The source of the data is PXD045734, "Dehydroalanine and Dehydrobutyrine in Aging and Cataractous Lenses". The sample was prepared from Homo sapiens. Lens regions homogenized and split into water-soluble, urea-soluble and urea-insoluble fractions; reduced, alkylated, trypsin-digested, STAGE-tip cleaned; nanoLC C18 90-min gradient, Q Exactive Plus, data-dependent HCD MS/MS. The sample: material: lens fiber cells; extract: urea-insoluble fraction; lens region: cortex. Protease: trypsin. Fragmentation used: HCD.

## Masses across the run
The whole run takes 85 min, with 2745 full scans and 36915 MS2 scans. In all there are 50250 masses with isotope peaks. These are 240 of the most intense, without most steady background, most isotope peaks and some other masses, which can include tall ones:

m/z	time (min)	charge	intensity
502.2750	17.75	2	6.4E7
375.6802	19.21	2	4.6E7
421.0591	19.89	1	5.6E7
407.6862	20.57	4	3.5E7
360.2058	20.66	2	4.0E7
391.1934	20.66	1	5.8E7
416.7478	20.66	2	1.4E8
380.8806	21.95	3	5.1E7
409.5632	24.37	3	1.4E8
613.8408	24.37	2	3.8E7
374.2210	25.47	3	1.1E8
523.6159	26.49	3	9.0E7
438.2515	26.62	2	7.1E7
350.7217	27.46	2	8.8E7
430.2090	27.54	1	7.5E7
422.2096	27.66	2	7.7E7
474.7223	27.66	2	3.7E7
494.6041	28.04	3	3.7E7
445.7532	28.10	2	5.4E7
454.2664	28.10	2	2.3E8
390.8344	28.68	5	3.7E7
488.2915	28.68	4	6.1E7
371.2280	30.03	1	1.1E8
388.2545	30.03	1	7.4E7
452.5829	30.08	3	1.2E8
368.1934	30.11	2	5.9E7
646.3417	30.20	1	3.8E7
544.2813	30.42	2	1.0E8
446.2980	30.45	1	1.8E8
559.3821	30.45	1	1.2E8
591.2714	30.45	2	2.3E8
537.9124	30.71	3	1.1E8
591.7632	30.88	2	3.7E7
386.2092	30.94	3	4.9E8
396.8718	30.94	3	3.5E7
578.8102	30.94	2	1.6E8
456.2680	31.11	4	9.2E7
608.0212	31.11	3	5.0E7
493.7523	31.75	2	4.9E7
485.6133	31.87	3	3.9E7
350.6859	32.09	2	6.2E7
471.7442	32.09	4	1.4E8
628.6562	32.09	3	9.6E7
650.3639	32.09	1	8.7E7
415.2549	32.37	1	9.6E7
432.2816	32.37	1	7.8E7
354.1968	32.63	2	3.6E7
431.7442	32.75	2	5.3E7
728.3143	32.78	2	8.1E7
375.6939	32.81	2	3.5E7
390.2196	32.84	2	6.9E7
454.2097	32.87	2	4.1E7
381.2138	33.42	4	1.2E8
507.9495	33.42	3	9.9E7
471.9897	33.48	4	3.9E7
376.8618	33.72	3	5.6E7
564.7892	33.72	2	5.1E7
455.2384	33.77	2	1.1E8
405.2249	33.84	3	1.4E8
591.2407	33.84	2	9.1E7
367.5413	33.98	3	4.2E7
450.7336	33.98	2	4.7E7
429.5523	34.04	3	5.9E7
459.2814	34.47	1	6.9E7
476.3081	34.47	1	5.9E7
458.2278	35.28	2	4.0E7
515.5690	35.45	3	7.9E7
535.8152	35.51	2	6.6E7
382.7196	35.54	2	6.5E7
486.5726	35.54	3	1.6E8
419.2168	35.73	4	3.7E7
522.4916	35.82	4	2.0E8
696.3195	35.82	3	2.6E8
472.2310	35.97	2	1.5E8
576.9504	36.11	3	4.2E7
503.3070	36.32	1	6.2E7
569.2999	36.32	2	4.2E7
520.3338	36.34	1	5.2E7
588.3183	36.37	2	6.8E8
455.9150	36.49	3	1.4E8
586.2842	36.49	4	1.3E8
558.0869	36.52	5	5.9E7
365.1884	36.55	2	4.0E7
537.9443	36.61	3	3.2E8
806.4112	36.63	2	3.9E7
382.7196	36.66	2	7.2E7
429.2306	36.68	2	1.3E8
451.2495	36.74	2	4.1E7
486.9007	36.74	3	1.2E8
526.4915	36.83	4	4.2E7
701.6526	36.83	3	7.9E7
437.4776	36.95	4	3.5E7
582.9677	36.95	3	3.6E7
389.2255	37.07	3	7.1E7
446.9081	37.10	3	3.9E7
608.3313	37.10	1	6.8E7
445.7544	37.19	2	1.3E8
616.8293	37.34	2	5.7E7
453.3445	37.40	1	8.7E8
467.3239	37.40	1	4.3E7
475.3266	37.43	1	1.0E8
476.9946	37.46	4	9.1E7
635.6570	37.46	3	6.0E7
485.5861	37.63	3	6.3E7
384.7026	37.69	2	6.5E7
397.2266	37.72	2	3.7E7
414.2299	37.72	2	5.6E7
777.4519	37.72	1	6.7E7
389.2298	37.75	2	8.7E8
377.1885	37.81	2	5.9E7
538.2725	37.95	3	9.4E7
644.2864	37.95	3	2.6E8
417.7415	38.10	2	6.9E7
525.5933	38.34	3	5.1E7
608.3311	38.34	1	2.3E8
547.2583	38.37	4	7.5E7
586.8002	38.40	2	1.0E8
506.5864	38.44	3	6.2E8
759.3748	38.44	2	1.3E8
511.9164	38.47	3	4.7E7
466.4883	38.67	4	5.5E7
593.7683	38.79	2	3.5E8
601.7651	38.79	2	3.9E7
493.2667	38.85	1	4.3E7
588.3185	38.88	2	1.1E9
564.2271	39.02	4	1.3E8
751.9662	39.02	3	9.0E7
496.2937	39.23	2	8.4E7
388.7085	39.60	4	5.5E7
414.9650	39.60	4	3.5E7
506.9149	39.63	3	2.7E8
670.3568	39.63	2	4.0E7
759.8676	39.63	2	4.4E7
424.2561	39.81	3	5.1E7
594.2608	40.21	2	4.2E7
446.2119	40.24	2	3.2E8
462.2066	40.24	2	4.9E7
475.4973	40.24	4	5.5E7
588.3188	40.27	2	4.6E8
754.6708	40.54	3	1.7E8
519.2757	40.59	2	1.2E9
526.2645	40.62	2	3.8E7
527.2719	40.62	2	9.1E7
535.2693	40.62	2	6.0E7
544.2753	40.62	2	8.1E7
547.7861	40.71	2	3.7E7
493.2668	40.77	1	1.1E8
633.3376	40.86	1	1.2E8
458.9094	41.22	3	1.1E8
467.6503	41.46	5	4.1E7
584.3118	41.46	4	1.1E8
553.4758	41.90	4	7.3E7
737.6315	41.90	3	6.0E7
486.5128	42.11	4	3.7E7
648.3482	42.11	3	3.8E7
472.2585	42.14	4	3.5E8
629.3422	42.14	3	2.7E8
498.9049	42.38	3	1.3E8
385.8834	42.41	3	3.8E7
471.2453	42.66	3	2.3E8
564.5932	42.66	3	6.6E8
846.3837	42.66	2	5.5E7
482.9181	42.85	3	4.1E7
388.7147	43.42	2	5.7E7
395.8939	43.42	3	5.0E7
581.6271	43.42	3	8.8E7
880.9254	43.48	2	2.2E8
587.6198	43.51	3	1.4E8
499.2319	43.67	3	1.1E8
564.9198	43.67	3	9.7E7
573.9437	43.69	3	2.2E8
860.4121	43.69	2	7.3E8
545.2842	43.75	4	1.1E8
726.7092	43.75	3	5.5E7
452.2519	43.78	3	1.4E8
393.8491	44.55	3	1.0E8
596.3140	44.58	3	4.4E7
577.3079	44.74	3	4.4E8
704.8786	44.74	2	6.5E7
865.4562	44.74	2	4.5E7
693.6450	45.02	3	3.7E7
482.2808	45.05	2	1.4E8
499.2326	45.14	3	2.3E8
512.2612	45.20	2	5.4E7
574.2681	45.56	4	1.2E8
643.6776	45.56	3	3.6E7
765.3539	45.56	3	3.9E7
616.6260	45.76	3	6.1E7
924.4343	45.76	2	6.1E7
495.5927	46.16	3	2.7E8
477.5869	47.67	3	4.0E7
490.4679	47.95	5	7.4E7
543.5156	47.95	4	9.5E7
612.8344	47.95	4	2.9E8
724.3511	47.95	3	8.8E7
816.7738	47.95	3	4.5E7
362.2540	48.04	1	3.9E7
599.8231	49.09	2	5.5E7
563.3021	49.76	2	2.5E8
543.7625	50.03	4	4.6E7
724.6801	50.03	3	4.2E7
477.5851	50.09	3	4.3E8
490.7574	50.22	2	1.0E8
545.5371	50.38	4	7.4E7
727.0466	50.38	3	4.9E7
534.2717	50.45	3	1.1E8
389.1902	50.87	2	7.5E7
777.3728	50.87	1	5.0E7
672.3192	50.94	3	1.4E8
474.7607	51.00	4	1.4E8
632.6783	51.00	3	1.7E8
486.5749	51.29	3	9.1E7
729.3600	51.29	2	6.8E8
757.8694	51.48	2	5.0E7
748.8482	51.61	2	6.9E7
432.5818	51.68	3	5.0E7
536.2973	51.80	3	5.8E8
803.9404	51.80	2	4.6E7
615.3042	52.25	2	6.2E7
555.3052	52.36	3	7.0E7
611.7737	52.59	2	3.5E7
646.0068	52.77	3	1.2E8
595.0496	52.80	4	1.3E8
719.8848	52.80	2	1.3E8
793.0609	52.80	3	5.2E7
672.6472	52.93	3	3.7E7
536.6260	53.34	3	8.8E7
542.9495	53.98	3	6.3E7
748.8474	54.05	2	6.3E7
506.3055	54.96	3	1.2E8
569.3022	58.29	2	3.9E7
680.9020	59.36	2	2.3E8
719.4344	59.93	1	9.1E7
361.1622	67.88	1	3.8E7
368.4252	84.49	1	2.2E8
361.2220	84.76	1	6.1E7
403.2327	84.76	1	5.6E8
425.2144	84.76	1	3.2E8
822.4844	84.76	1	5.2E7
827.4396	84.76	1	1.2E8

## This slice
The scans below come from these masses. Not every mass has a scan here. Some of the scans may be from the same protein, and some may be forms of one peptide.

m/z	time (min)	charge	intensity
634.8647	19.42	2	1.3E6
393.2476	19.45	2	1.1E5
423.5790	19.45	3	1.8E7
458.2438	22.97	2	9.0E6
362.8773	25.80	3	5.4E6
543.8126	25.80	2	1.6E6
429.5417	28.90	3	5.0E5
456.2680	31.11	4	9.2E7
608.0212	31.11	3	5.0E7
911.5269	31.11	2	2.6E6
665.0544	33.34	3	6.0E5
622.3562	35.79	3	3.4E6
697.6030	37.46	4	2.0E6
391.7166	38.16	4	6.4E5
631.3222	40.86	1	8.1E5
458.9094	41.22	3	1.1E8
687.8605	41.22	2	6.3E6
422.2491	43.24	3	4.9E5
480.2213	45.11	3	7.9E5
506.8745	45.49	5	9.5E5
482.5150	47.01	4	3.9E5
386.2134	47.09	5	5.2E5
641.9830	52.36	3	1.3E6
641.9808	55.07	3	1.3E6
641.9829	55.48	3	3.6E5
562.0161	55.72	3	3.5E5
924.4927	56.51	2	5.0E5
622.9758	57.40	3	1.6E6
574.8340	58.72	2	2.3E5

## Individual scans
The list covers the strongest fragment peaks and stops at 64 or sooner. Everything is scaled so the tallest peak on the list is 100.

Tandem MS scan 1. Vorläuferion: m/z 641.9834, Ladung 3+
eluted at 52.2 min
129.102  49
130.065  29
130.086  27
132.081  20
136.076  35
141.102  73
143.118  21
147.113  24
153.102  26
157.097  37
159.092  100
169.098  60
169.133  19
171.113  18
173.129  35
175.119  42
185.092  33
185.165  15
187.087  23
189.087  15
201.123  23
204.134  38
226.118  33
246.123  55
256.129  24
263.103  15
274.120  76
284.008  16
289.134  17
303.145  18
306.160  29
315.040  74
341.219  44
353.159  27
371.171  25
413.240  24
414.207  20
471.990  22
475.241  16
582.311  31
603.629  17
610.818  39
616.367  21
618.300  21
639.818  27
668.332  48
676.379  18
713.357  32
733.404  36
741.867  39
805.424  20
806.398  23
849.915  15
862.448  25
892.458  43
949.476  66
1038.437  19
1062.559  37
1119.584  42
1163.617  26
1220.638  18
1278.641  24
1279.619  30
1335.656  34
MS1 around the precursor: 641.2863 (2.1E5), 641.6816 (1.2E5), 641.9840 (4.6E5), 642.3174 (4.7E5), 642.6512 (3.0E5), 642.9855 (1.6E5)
Sequence: APSWFDTGLSEMRLE(+57.02)K, uncertain, 45%; alternatively APSWFDTGLSE(+57.02)MRLEK, outside chance, 20%; alternatively APSWFDTGLSEM(+57.02)RLEK, outside chance, 10%
Source protein: Alpha-crystallin B chain (CRYAB, P02511), if the peptide is right
Explained peaks, assuming the first: y_1 147.113, y_5 733.404, y_6 862.448, y_7 949.476, y_7^2 475.241, y_8 1062.559, y_9 1119.584, y_10 1220.638, y_10^2 610.818, y_11 1335.656, y_11^2 668.332, y_12^2 741.867, y_15^3 618.300, b_2 169.098, b_3 256.129, y_1-18 129.102, y_1-17 130.086, a_2 141.102, PSW-18 internal 353.159, PSW internal 371.171, imm. W 159.092

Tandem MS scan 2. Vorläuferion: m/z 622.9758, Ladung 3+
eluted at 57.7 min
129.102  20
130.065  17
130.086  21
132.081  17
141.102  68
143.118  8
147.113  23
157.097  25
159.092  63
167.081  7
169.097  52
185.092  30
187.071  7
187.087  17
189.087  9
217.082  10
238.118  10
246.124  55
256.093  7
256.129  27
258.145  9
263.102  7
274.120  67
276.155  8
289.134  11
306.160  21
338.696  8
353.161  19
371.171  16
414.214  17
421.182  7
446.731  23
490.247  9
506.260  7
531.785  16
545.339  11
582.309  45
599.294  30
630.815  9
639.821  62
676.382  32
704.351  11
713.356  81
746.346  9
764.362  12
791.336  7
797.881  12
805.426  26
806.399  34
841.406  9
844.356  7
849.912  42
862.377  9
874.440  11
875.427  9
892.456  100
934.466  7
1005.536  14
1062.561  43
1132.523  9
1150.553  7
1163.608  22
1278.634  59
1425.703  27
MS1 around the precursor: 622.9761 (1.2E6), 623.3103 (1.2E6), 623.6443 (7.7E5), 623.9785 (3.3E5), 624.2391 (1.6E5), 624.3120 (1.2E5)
Sequence: APSWFDTGLSEMRLEK, secure, 99%
Source protein: Alpha-crystallin B chain (CRYAB, P02511)
Explained peaks: y_1 147.113, y_2 276.155, y_4 545.339, y_5 676.382, y_5^2 338.696, y_6 805.426, y_7 892.456, y_7^2 446.731, y_8 1005.536, y_9 1062.561, y_9^2 531.785, y_10 1163.608, y_10^2 582.309, y_11 1278.634, y_11^2 639.821, y_12 1425.703, y_12^2 713.356, y_13^2 806.399, y_14^2 849.912, y_15^3 599.294, b_2 169.097, b_3 256.129, b_8 862.377, y_1-18 129.102, y_1-17 130.086, y_2-18 258.145, y_7-18 874.440, y_7-17 875.427, y_11-18^2 630.815, y_12-18^2 704.351, y_13-17^2 797.881, y_14-17^2 841.406, b_3-18 238.118, b_8-18 844.356, a_2 141.102, PS-28 internal 157.097, PS-18 internal 167.081, PS internal 185.092, DT-28 internal 189.087, DT internal 217.082, SW-28 internal 246.124, FD internal 263.102, SW internal 274.120, PSW-18 internal 353.161, PSW internal 371.171, imm. W 159.092

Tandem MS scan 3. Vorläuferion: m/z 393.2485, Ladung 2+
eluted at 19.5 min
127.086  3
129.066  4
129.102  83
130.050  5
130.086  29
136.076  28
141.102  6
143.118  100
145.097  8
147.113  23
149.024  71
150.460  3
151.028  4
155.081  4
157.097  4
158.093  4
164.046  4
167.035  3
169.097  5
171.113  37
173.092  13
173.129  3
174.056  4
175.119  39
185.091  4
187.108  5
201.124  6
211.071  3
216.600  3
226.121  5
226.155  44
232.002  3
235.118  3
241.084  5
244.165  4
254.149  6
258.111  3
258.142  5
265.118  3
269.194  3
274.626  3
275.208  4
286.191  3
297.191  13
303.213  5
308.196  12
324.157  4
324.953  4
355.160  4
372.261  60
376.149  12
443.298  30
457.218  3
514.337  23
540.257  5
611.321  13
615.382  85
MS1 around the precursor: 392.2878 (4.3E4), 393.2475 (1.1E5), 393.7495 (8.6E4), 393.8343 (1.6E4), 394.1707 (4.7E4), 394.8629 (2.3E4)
Sequence: AVTAAPKK, secure, 99%
Source protein: Alpha-crystallin B chain (CRYAB, P02511)
Explained peaks: y_1 147.113, y_2 275.208, y_3 372.261, y_4 443.298, y_5 514.337, y_6 615.382, y_6^2 308.196, b_2 171.113, y_1-18 129.102, y_1-17 130.086, b_3-18 254.149, a_2 143.118, a_3 244.165, AP-28 internal 141.102, TA-28 internal 145.097, TA-18 internal 155.081, AP internal 169.097, TA internal 173.092, VT-28 internal 173.129, VT internal 201.124, PK internal 226.155, APK internal 297.191

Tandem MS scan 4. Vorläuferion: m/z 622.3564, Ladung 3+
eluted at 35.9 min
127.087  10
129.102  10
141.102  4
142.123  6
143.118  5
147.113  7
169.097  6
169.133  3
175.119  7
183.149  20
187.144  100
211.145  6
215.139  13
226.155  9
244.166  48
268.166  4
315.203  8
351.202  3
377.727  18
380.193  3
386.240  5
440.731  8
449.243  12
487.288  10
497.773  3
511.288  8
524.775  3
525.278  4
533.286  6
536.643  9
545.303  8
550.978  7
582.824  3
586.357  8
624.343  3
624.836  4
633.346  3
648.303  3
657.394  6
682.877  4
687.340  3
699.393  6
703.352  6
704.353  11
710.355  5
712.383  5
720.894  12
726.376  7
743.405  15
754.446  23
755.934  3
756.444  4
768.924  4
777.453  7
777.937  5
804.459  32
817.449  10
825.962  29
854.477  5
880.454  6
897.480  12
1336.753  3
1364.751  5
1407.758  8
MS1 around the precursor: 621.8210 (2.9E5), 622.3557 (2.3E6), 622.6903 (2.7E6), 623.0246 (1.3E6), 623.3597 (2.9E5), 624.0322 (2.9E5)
Sequence: unassigned

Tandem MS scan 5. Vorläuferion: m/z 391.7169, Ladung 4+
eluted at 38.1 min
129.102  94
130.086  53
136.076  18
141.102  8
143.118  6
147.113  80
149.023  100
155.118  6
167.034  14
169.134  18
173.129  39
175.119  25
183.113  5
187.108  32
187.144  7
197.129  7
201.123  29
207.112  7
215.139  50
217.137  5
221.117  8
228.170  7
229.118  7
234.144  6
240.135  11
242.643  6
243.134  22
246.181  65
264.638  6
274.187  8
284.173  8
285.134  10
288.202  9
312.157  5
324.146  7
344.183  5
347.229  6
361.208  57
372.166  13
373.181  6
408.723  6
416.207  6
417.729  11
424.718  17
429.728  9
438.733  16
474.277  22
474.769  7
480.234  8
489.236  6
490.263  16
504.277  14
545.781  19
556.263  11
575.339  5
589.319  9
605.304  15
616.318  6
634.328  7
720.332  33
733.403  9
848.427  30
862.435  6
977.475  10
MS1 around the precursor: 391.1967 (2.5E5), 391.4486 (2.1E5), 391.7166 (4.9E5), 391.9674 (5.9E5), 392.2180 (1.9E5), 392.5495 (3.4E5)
Sequence: LEKDRFSVN(+0.98)LDVK, uncertain, 40%
Source protein: Alpha-crystallin B chain (CRYAB, P02511), if the peptide is right
Explained peaks: y_1 147.113, y_2 246.181, y_3 361.208, y_5 589.319, b_2 243.134, b_7^2 438.733, b_9^2 545.781, y_1-18 129.102, y_1-17 130.086, y_2-18 228.170, y_3-17 344.183, b_7-18^2 429.728, a_2 215.139

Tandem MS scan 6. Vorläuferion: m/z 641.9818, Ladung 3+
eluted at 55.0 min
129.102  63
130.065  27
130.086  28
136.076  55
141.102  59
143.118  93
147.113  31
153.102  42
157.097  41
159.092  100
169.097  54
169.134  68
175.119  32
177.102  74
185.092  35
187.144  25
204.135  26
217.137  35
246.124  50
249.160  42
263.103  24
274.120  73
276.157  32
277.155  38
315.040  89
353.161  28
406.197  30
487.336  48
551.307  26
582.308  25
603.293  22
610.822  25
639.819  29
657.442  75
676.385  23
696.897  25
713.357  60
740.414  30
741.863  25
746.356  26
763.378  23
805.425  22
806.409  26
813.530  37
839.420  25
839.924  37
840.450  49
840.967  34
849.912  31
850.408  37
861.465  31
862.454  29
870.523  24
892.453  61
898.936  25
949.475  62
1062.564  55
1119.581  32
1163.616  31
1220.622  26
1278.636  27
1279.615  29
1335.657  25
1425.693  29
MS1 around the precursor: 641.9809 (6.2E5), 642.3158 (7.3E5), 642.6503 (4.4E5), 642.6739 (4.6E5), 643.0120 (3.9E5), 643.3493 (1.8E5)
Sequence: unassigned

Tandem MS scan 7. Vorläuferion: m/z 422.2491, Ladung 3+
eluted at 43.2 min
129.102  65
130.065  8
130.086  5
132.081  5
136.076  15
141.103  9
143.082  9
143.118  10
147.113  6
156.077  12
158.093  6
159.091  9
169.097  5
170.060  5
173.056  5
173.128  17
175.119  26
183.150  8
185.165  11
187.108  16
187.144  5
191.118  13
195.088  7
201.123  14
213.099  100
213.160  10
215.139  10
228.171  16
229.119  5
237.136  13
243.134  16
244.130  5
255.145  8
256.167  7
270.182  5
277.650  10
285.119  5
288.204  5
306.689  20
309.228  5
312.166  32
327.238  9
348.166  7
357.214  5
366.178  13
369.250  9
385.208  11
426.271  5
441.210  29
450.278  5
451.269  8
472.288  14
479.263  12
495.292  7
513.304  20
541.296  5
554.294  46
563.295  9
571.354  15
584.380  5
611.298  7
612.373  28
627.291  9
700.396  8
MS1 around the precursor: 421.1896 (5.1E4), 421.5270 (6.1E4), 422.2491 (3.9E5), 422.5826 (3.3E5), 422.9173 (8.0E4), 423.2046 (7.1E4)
Sequence: VKVLGDVIEVHG, secure, 99%
Source protein: Alpha-crystallin B chain (CRYAB, P02511)
Explained peaks: y_2 213.099, y_3 312.166, y_4 441.210, y_5 554.294, y_5^2 277.650, b_2 228.171, b_3 327.238, b_6 612.373, b_6^2 306.689, y_2-18 195.088, b_3-18 309.228, a_6 584.380, VLG internal 270.182, EVH-18 internal 348.166, EVH internal 366.178, VLGD internal 385.208, IEVH internal 479.263

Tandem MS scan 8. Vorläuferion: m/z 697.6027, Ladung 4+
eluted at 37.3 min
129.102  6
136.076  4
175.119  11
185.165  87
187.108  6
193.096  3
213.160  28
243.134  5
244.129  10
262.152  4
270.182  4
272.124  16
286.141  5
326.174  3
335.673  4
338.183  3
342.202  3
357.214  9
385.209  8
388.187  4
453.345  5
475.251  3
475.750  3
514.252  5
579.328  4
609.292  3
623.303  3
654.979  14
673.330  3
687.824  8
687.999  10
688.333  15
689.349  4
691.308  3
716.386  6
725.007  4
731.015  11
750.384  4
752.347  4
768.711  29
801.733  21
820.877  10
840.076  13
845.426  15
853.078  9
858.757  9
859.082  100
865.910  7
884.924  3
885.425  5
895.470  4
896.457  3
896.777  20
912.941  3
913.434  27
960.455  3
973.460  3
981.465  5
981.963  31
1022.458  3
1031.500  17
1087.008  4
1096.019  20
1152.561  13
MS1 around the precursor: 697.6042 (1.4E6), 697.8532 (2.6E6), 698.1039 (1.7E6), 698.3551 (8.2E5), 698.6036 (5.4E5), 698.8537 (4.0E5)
Sequence: VLGDVIEVHGKHEERQ(+0.98)DEHGFISR, probable, 95%
Source protein: Alpha-crystallin B chain (CRYAB, P02511)
Explained peaks: y_1 175.119, y_2 262.152, y_5 579.328, y_6 716.386, y_7 845.426, y_8 960.455, y_10^2 623.303, y_11^2 687.824, y_12^2 752.347, y_13^2 820.877, y_14^2 884.924, y_15^2 913.434, y_15^3 609.292, y_16^2 981.963, y_16^3 654.979, y_17^2 1031.500, y_17^3 687.999, y_18^2 1096.019, y_18^3 731.015, y_19^2 1152.561, y_19^3 768.711, y_20^3 801.733, y_21^3 840.076, y_22^3 859.082, y_23^3 896.777, b_2 213.160, b_3 270.182, b_4 385.209, y_18-18^2 1087.008, a_2 185.165, a_4 357.214, IE internal 243.134, GDV internal 272.124, LGD internal 286.141, VIE internal 342.202, y_17^3 iso1 688.333, y_14^2 iso1 885.425

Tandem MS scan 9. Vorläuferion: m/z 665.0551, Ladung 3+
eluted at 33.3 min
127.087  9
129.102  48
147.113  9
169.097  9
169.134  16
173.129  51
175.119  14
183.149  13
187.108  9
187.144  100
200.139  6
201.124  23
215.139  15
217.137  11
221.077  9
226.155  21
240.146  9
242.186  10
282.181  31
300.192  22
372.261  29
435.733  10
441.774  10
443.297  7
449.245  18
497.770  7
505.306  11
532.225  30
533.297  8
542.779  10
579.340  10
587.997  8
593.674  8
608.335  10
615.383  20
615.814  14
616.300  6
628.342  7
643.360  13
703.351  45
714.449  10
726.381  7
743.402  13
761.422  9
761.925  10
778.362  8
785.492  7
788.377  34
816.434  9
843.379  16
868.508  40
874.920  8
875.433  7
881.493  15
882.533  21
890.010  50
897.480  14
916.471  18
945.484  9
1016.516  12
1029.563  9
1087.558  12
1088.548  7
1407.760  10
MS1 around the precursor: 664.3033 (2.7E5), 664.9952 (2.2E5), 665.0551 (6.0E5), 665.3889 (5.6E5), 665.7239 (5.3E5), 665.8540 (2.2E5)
Sequence: TIPITREEK(+43.01)PAVTAAPKK, outside chance, 35%
Source protein: Alpha-crystallin B chain (CRYAB, P02511), if the peptide is right
Explained peaks: y_1 147.113, y_3 372.261, y_4 443.297, y_6 615.383, y_7 714.449, y_8 785.492, y_9^2 441.774, y_16^2 890.010, y_16^3 593.674, b_2 215.139, y_1-18 129.102, y_16-17^2 881.493, a_2 187.144, PITREE internal 726.381

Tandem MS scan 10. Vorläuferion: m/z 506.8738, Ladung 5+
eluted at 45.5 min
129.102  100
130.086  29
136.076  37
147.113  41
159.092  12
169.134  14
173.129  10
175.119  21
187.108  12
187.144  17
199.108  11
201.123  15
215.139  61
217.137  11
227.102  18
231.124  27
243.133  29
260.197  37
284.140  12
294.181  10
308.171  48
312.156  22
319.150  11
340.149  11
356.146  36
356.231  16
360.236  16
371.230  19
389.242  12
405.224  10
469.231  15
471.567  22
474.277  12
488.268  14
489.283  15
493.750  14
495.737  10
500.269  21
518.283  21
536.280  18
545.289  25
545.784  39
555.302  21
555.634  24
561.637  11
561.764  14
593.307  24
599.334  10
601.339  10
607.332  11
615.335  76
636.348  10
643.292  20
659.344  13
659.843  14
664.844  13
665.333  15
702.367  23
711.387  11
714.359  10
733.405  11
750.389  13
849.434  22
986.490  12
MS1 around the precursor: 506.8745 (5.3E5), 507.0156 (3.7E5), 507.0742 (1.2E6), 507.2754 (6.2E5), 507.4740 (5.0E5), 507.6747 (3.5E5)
Sequence: LEKDRFSVNLDVKHFSPEELK, secure, 99%
Source protein: Alpha-crystallin B chain (CRYAB, P02511)
Explained peaks: y_1 147.113, y_2 260.197, y_3 389.242, y_4 518.283, y_5 615.335, y_5^2 308.171, y_6 702.367, y_7 849.434, y_8 986.490, y_8^2 493.750, y_10^2 607.332, y_10^3 405.224, y_11^2 664.844, b_2 243.133, b_3 371.230, b_8^2 488.268, b_9^2 545.289, b_11^2 659.344, y_1-18 129.102, y_1-17 130.086, y_4-18 500.269, b_4-17 469.231, b_9-18^2 536.280, a_2 215.139, SV internal 187.108, PE-28 internal 199.108, PE internal 227.102, PEE internal 356.146, b_11^2 iso1 659.843

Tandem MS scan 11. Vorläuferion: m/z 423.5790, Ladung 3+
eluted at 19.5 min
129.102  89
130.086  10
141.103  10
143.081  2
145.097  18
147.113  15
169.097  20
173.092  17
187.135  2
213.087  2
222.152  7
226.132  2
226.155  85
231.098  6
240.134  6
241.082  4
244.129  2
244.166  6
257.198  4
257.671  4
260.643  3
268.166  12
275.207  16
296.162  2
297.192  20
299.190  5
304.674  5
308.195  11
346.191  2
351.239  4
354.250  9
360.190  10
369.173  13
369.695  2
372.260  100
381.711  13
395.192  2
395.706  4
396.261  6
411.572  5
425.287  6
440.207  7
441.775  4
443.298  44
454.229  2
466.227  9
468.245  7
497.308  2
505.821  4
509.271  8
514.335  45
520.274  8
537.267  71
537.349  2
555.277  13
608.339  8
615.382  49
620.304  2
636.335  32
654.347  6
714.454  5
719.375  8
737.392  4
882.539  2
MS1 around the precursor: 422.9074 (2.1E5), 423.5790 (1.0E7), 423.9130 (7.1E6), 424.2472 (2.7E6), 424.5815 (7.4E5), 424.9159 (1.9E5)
Against scan 3, this peptide measures about 483.23 Da heavier. The two peak together, so the shorter may have broken off the longer in the ion source. Recurring here: scan 3's y_1, y_2, y_3, y_4, y_5, y_6 and y_6^2. Shifted by that mass: scan 3's b_2 to 654.347 (b_6 here).
Sequence: EEKPAVTAAPKK, secure, 99%
Source protein: Alpha-crystallin B chain (CRYAB, P02511)
Explained peaks: y_1 147.113, y_2 275.207, y_3 372.260, y_4 443.298, y_4^2 222.152, y_5 514.335, y_5^2 257.671, y_6 615.382, y_6^2 308.195, y_7 714.454, y_9 882.539, y_9^2 441.775, y_10^2 505.821, b_5 555.277, b_6 654.347, y_1-18 129.102, y_1-17 130.086, y_2-18 257.198, y_3-18 354.250, y_4-18 425.287, y_5-17 497.308, y_6-18^2 299.190, b_2-18 241.082, b_3-18 369.173, b_4-18 466.227, b_5-18 537.267, b_6-18 636.335, a_2 231.098, PA-28 internal 141.103, AA internal 143.081, TA-28 internal 145.097, PA internal 169.097, TA internal 173.092, KP internal 226.155, AAP internal 240.134, TAA internal 244.129, PAV internal 268.166, KPA internal 297.192, KPAV internal 396.261

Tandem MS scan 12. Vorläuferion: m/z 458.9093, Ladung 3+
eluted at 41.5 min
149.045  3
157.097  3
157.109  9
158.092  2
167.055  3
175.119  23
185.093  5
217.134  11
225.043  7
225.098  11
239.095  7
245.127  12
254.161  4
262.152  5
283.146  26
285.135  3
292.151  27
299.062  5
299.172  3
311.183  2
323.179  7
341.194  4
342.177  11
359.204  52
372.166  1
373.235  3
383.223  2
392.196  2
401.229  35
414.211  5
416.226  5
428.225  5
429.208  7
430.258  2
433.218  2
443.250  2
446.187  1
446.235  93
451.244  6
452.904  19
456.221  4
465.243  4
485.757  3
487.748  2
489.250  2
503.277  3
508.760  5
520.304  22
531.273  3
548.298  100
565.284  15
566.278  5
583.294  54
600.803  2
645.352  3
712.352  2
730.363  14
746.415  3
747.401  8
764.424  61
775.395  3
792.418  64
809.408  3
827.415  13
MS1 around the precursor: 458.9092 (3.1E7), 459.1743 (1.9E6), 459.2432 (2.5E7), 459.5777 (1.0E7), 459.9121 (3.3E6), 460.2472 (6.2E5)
Sequence: RPFFPFHSPSR, secure, 99%
Source protein: Alpha-crystallin B chain (CRYAB, P02511)
Explained peaks: y_1 175.119, y_2 262.152, y_3 359.204, y_4 446.235, y_5 583.294, y_5^2 292.151, y_6 730.363, y_7 827.415, y_7^2 414.211, y_8^2 487.748, b_2 254.161, b_3 401.229, b_4 548.298, b_5 645.352, b_5^2 323.179, b_6 792.418, b_7^2 465.243, b_8^2 508.760, b_10^2 600.803, y_1-18 157.109, y_1-17 158.092, y_2-17 245.127, y_3-18 341.194, y_3-17 342.177, y_4-18 428.225, y_4-17 429.208, y_5-18 565.284, y_5-18^2 283.146, y_6-18 712.352, y_7-18 809.408, b_3-18 383.223, b_4-17 531.273, b_6-17 775.395, a_3 373.235, a_4 520.304, a_6 764.424, parent-18^3 452.904, SP-28 internal 157.097, SP internal 185.093, HS internal 225.098, FH internal 285.135, FHS internal 372.166, PFF internal 392.196, PFFP internal 489.250

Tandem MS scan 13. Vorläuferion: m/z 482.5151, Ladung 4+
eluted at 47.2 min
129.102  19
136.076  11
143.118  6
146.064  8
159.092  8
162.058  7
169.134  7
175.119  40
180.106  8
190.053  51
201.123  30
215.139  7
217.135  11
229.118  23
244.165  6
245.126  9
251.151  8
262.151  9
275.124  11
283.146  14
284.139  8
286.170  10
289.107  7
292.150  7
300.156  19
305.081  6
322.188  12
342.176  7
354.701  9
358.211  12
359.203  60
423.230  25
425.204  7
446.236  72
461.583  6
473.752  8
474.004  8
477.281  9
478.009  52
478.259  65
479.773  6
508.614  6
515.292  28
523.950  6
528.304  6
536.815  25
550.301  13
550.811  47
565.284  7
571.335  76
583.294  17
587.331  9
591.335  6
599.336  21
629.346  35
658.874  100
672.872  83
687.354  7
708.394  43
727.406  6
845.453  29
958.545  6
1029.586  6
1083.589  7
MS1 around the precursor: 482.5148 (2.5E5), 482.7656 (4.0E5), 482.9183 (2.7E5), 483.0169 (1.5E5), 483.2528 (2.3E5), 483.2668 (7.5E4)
Relative to scan 12, the neutral mass is about 552.33 Da heavier. Recurring here: that scan's y_1, y_2, y_3, y_4, y_5 and y_5^2. Moved by the same mass, divided by the ion's charge: scan 12's b_5^2 to 599.336 (b_9^2 here).
Sequence: PWIRRPFFPFHSPSR, secure, 99%
Source protein: Alpha-crystallin B chain (CRYAB, P02511)
Explained peaks: y_1 175.119, y_2 262.151, y_3 359.203, y_3^2 180.106, y_4 446.236, y_5 583.294, y_5^2 292.150, b_2 284.139, b_7^2 477.281, b_8^2 550.811, b_9^2 599.336, b_10^2 672.872, y_2-17 245.126, y_3-17 342.176, y_5-18 565.284, y_5-18^2 283.146, b_8-17 1083.589, parent-18^4 478.009, parent-17^4 478.259, imm. W 159.092

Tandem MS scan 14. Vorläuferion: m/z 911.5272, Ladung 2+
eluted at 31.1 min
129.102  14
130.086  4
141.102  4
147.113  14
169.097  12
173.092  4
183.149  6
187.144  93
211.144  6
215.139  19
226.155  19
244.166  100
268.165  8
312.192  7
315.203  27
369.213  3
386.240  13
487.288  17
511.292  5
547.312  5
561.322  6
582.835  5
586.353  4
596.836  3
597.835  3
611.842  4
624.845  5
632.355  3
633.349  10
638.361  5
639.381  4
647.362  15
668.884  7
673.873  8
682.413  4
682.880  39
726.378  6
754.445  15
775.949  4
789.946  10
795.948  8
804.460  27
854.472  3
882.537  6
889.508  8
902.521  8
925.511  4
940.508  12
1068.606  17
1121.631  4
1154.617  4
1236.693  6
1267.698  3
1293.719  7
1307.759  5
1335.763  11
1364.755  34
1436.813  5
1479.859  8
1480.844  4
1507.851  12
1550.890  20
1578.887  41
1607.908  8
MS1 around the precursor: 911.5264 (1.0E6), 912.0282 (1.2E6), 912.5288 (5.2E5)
Sequence: TIPITREEKPAVTAAPK, secure, 99%
Source protein: Alpha-crystallin B chain (CRYAB, P02511)
Explained peaks: y_1 147.113, y_2 244.166, y_3 315.203, y_4 386.240, y_5 487.288, y_6 586.353, y_8 754.445, y_9 882.537, y_15 1607.908, y_15^2 804.460, b_2 215.139, b_3 312.192, b_8 940.508, b_9 1068.606, b_11 1236.693, b_12 1335.763, b_13 1436.813, b_14 1507.851, b_15 1578.887, b_15^2 789.946, y_1-18 129.102, y_1-17 130.086, y_2-18 226.155, y_4-17 369.213, y_7-18 639.381, y_15-17^2 795.948, a_2 187.144, a_14 1479.859, a_15 1550.890, parent-18^2 902.521, PA-28 internal 141.102, PA internal 169.097, TA internal 173.092, IP-28 internal 183.149, IP internal 211.144, PAV internal 268.165, PITREE internal 726.378

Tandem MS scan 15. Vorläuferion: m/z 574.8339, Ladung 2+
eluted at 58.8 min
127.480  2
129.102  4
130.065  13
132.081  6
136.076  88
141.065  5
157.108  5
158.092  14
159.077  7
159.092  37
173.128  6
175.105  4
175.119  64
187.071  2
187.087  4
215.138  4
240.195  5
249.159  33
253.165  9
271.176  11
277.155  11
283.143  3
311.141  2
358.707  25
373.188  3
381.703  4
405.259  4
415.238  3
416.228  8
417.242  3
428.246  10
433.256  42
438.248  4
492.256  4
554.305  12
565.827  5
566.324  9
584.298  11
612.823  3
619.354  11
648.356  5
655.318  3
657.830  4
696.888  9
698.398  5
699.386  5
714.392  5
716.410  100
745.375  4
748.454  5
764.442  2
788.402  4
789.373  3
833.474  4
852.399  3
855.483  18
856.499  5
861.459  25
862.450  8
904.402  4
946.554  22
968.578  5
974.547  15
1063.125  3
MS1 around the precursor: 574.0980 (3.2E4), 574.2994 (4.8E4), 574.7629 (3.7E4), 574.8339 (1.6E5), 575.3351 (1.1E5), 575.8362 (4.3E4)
Sequence: YLRPPSFLR, secure, 99%
Source protein: Alpha-crystallin B chain (CRYAB, P02511)
Explained peaks: y_1 175.119, y_5 619.354, y_6 716.410, y_6^2 358.707, b_2 277.155, b_3 433.256, b_6 714.392, b_7 861.459, b_8 974.547, y_1-18 157.108, y_1-17 158.092, y_2-17 271.176, y_6-18 698.398, y_6-17 699.386, y_7-17 855.483, y_7-17^2 428.246, b_3-17 416.228, a_2 249.159, a_3 405.259, a_8 946.554, parent-18^2 565.827, parent-17^2 566.324, RPPS internal 438.248, imm. Y 136.076

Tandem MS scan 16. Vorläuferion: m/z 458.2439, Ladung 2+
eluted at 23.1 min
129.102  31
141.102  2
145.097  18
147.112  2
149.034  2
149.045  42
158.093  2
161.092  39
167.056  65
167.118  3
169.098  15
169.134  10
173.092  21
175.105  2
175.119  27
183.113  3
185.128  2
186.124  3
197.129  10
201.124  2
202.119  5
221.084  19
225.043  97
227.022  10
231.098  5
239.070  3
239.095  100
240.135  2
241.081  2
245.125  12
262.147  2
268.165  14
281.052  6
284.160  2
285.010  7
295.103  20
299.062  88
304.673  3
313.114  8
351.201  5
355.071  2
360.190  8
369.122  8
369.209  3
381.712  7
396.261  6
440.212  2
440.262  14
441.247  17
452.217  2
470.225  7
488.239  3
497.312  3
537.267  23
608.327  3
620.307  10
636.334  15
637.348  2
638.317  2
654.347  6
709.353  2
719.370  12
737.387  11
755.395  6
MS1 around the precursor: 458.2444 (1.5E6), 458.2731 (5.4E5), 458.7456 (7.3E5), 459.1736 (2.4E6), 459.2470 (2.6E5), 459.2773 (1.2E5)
Sequence: EEKPAVTAA, outside chance, 35%
Source protein: Alpha-crystallin B chain (CRYAB, P02511), if the peptide is right
Explained peaks: y_2 161.092, b_6 654.347, b_7 755.395, b_2-18 241.081, b_5-18 537.267, b_6-18 636.334, b_7-18 737.387, a_2 231.098

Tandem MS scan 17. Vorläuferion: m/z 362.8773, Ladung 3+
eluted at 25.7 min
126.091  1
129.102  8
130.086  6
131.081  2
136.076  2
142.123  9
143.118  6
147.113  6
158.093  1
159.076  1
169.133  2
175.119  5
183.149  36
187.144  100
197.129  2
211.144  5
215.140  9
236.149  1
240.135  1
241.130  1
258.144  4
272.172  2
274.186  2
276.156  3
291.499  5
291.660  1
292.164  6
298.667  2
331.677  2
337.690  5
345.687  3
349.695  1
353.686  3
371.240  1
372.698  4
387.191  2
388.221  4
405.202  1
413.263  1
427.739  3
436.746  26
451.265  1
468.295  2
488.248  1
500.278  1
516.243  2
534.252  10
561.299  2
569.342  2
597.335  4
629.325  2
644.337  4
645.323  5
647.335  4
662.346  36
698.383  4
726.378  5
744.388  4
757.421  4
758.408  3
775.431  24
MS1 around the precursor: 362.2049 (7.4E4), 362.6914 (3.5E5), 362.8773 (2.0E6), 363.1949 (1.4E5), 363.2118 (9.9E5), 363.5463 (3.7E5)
Relative to scan 14, the neutral mass is about 735.43 Da lighter. Recurring here: that scan's b_2 and y_1. Shifted by that mass, divided by the ion's charge: that scan's y_15^2 to 436.746 (y_7^2 here).
Sequence: TIPITREEK, secure, 99%
Source protein: Alpha-crystallin B chain (CRYAB, P02511)
Explained peaks: y_1 147.113, y_2 276.156, y_3 405.202, y_4 561.299, y_5 662.346, y_5^2 331.677, y_6 775.431, y_6^2 388.221, y_7^2 436.746, y_7^3 291.499, b_2 215.140, y_1-18 129.102, y_1-17 130.086, y_2-18 258.144, y_3-18 387.191, y_5-18 644.337, y_5-17 645.323, y_6-18 757.421, y_6-17 758.408, y_7-18^2 427.739, b_2-18 197.129, a_2 187.144, IP-28 internal 183.149, IP internal 211.144, ITR internal 371.240, PITR internal 468.295, TREE internal 516.243, PITRE internal 597.335, PITREE internal 726.378

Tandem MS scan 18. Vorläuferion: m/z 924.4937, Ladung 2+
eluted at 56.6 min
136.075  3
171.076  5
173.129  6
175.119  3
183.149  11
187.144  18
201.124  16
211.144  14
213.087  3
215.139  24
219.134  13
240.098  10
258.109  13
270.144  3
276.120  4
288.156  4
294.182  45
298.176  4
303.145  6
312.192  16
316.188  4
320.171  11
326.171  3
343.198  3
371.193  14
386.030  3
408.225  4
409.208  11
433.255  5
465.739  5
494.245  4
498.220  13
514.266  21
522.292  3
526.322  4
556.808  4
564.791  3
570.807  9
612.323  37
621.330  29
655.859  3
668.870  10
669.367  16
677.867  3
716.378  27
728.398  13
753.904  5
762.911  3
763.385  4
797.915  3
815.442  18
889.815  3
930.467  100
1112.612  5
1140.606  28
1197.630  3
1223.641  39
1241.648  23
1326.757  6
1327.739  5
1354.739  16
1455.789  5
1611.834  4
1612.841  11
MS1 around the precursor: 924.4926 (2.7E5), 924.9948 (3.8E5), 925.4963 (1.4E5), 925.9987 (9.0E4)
Sequence: YRIPADVDPLTITSSLS, secure, 99%
Source protein: Alpha-crystallin B chain (CRYAB, P02511)
Explained peaks: y_2 219.134, y_5 494.245, b_2 320.171, b_3 433.255, b_6 716.378, b_7 815.442, b_8 930.467, b_8^2 465.739, b_9^2 514.266, b_10 1140.606, b_10^2 570.807, b_11 1241.648, b_11^2 621.330, b_12 1354.739, b_12^2 677.867, b_13 1455.789, b_13^2 728.398, y_2-18 201.124, y_3-18 288.156, b_2-17 303.145, b_11-18 1223.641, b_11-18^2 612.323, b_12-18^2 668.870, b_12-17^2 669.367, b_14-18^2 762.911, b_15-18 1611.834, b_15-17 1612.841, a_10 1112.612, IP-28 internal 183.149, LT-28 internal 187.144, IP internal 211.144, DP internal 213.087, LT internal 215.139, TSS-18 internal 258.109, TSS internal 276.120, PLT-18 internal 294.182, TIT-18 internal 298.176, PLT internal 312.192, TIT internal 316.188, DPL internal 326.171, PADVD internal 498.220, PLTIT internal 526.322, imm. Y 136.075

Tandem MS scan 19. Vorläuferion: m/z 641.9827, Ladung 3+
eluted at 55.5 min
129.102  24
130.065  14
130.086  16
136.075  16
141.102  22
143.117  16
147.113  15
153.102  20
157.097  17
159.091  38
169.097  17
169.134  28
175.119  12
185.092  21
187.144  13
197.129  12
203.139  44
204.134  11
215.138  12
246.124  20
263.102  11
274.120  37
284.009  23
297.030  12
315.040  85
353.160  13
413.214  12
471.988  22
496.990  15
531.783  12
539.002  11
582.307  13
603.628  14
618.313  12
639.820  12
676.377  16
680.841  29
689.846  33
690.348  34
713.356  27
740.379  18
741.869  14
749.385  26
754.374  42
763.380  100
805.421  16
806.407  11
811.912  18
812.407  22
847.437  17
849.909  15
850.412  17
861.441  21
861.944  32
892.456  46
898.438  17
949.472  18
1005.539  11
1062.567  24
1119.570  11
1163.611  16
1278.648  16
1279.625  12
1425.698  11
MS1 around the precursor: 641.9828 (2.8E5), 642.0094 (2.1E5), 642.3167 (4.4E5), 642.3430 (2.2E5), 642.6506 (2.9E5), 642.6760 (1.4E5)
Sequence: no peptide assigned

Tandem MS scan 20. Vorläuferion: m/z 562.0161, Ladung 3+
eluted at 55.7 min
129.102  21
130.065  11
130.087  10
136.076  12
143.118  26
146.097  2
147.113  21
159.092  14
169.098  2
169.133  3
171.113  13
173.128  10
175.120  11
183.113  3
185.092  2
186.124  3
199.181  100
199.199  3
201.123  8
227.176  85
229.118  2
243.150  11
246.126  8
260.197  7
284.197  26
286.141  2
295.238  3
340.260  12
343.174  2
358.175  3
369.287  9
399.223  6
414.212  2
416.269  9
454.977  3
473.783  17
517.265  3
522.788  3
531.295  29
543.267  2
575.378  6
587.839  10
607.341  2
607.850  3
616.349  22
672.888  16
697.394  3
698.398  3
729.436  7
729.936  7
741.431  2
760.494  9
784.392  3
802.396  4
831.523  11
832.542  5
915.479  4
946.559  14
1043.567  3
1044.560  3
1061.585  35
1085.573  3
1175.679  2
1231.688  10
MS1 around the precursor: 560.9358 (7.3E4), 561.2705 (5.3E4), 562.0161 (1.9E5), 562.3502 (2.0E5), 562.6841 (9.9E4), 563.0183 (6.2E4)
Sequence: ILLLGLDN(+0.98)AGKTTLLK, secure, 99%
Source protein: ADP-ribosylation factor-like protein 3 (ARL3, P36405)
Explained peaks: y_1 147.113, y_2 260.197, y_5 575.378, y_7 760.494, y_8 831.523, y_8^2 416.269, y_9 946.559, y_9^2 473.783, y_10 1061.585, y_10^2 531.295, y_11^2 587.839, y_12 1231.688, y_12^2 616.349, y_13^2 672.888, y_14^2 729.436, b_2 227.176, b_3 340.260, y_1-18 129.102, y_1-17 130.087, y_10-18 1043.567, y_10-17 1044.560, y_10-17^2 522.788, y_12-18^2 607.341, a_2 199.181, LG-28 internal 143.118, LG internal 171.113, GK internal 186.124, LD-28 internal 201.123, LD internal 229.118, LLG internal 284.197, GLD internal 286.141, LGLD internal 399.223, y_14^2 iso1 729.936

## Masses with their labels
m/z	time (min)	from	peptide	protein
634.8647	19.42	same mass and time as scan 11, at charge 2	EEKPAVTAAPKK	CRYAB
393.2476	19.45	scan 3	AVTAAPKK	CRYAB
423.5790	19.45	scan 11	EEKPAVTAAPKK	CRYAB
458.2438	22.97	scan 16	EEKPAVTAA (only a guess)	CRYAB, if the peptide is right
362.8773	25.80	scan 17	TIPITREEK	CRYAB
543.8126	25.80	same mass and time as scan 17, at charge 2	TIPITREEK	CRYAB
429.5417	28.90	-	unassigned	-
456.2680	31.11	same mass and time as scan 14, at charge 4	TIPITREEKPAVTAAPK	CRYAB
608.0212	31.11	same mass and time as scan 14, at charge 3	TIPITREEKPAVTAAPK	CRYAB
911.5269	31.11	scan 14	TIPITREEKPAVTAAPK	CRYAB
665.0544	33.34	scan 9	TIPITREEK(+43.01)PAVTAAPKK (only a guess)	CRYAB, if the peptide is right
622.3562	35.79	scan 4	unassigned	-
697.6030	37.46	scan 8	VLGDVIEVHGKHEERQ(+0.98)DEHGFISR	CRYAB
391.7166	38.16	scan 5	LEKDRFSVN(+0.98)LDVK (only a guess)	CRYAB, if the peptide is right
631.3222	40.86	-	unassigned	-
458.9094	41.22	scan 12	RPFFPFHSPSR	CRYAB
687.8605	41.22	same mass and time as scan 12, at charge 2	RPFFPFHSPSR	CRYAB
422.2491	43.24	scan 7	VKVLGDVIEVHG	CRYAB
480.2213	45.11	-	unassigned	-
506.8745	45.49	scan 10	LEKDRFSVNLDVKHFSPEELK	CRYAB
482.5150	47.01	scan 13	PWIRRPFFPFHSPSR	CRYAB
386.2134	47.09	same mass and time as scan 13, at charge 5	PWIRRPFFPFHSPSR	CRYAB
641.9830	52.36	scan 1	APSWFDTGLSEMRLE(+57.02)K (only a guess)	CRYAB, if the peptide is right
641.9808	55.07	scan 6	unassigned	-
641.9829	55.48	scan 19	unassigned	-
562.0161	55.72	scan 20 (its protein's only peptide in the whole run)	ILLLGLDN(+0.98)AGKTTLLK	ARL3 (rests on one peptide)
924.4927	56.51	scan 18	YRIPADVDPLTITSSLS	CRYAB
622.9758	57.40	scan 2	APSWFDTGLSEMRLEK	CRYAB
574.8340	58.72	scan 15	YLRPPSFLR	CRYAB

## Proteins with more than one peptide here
- Scans 2, 3, 7, 8, 10, 11, 12, 13, 14, 15, 17 and 18: 12 peptides of Alpha-crystallin B chain (CRYAB, P02511). These scans cover residues 8-22, 48-116, 122-138 and 158-175 of its 175 residues. Scans 1, 5, 9 and 16 may belong here too.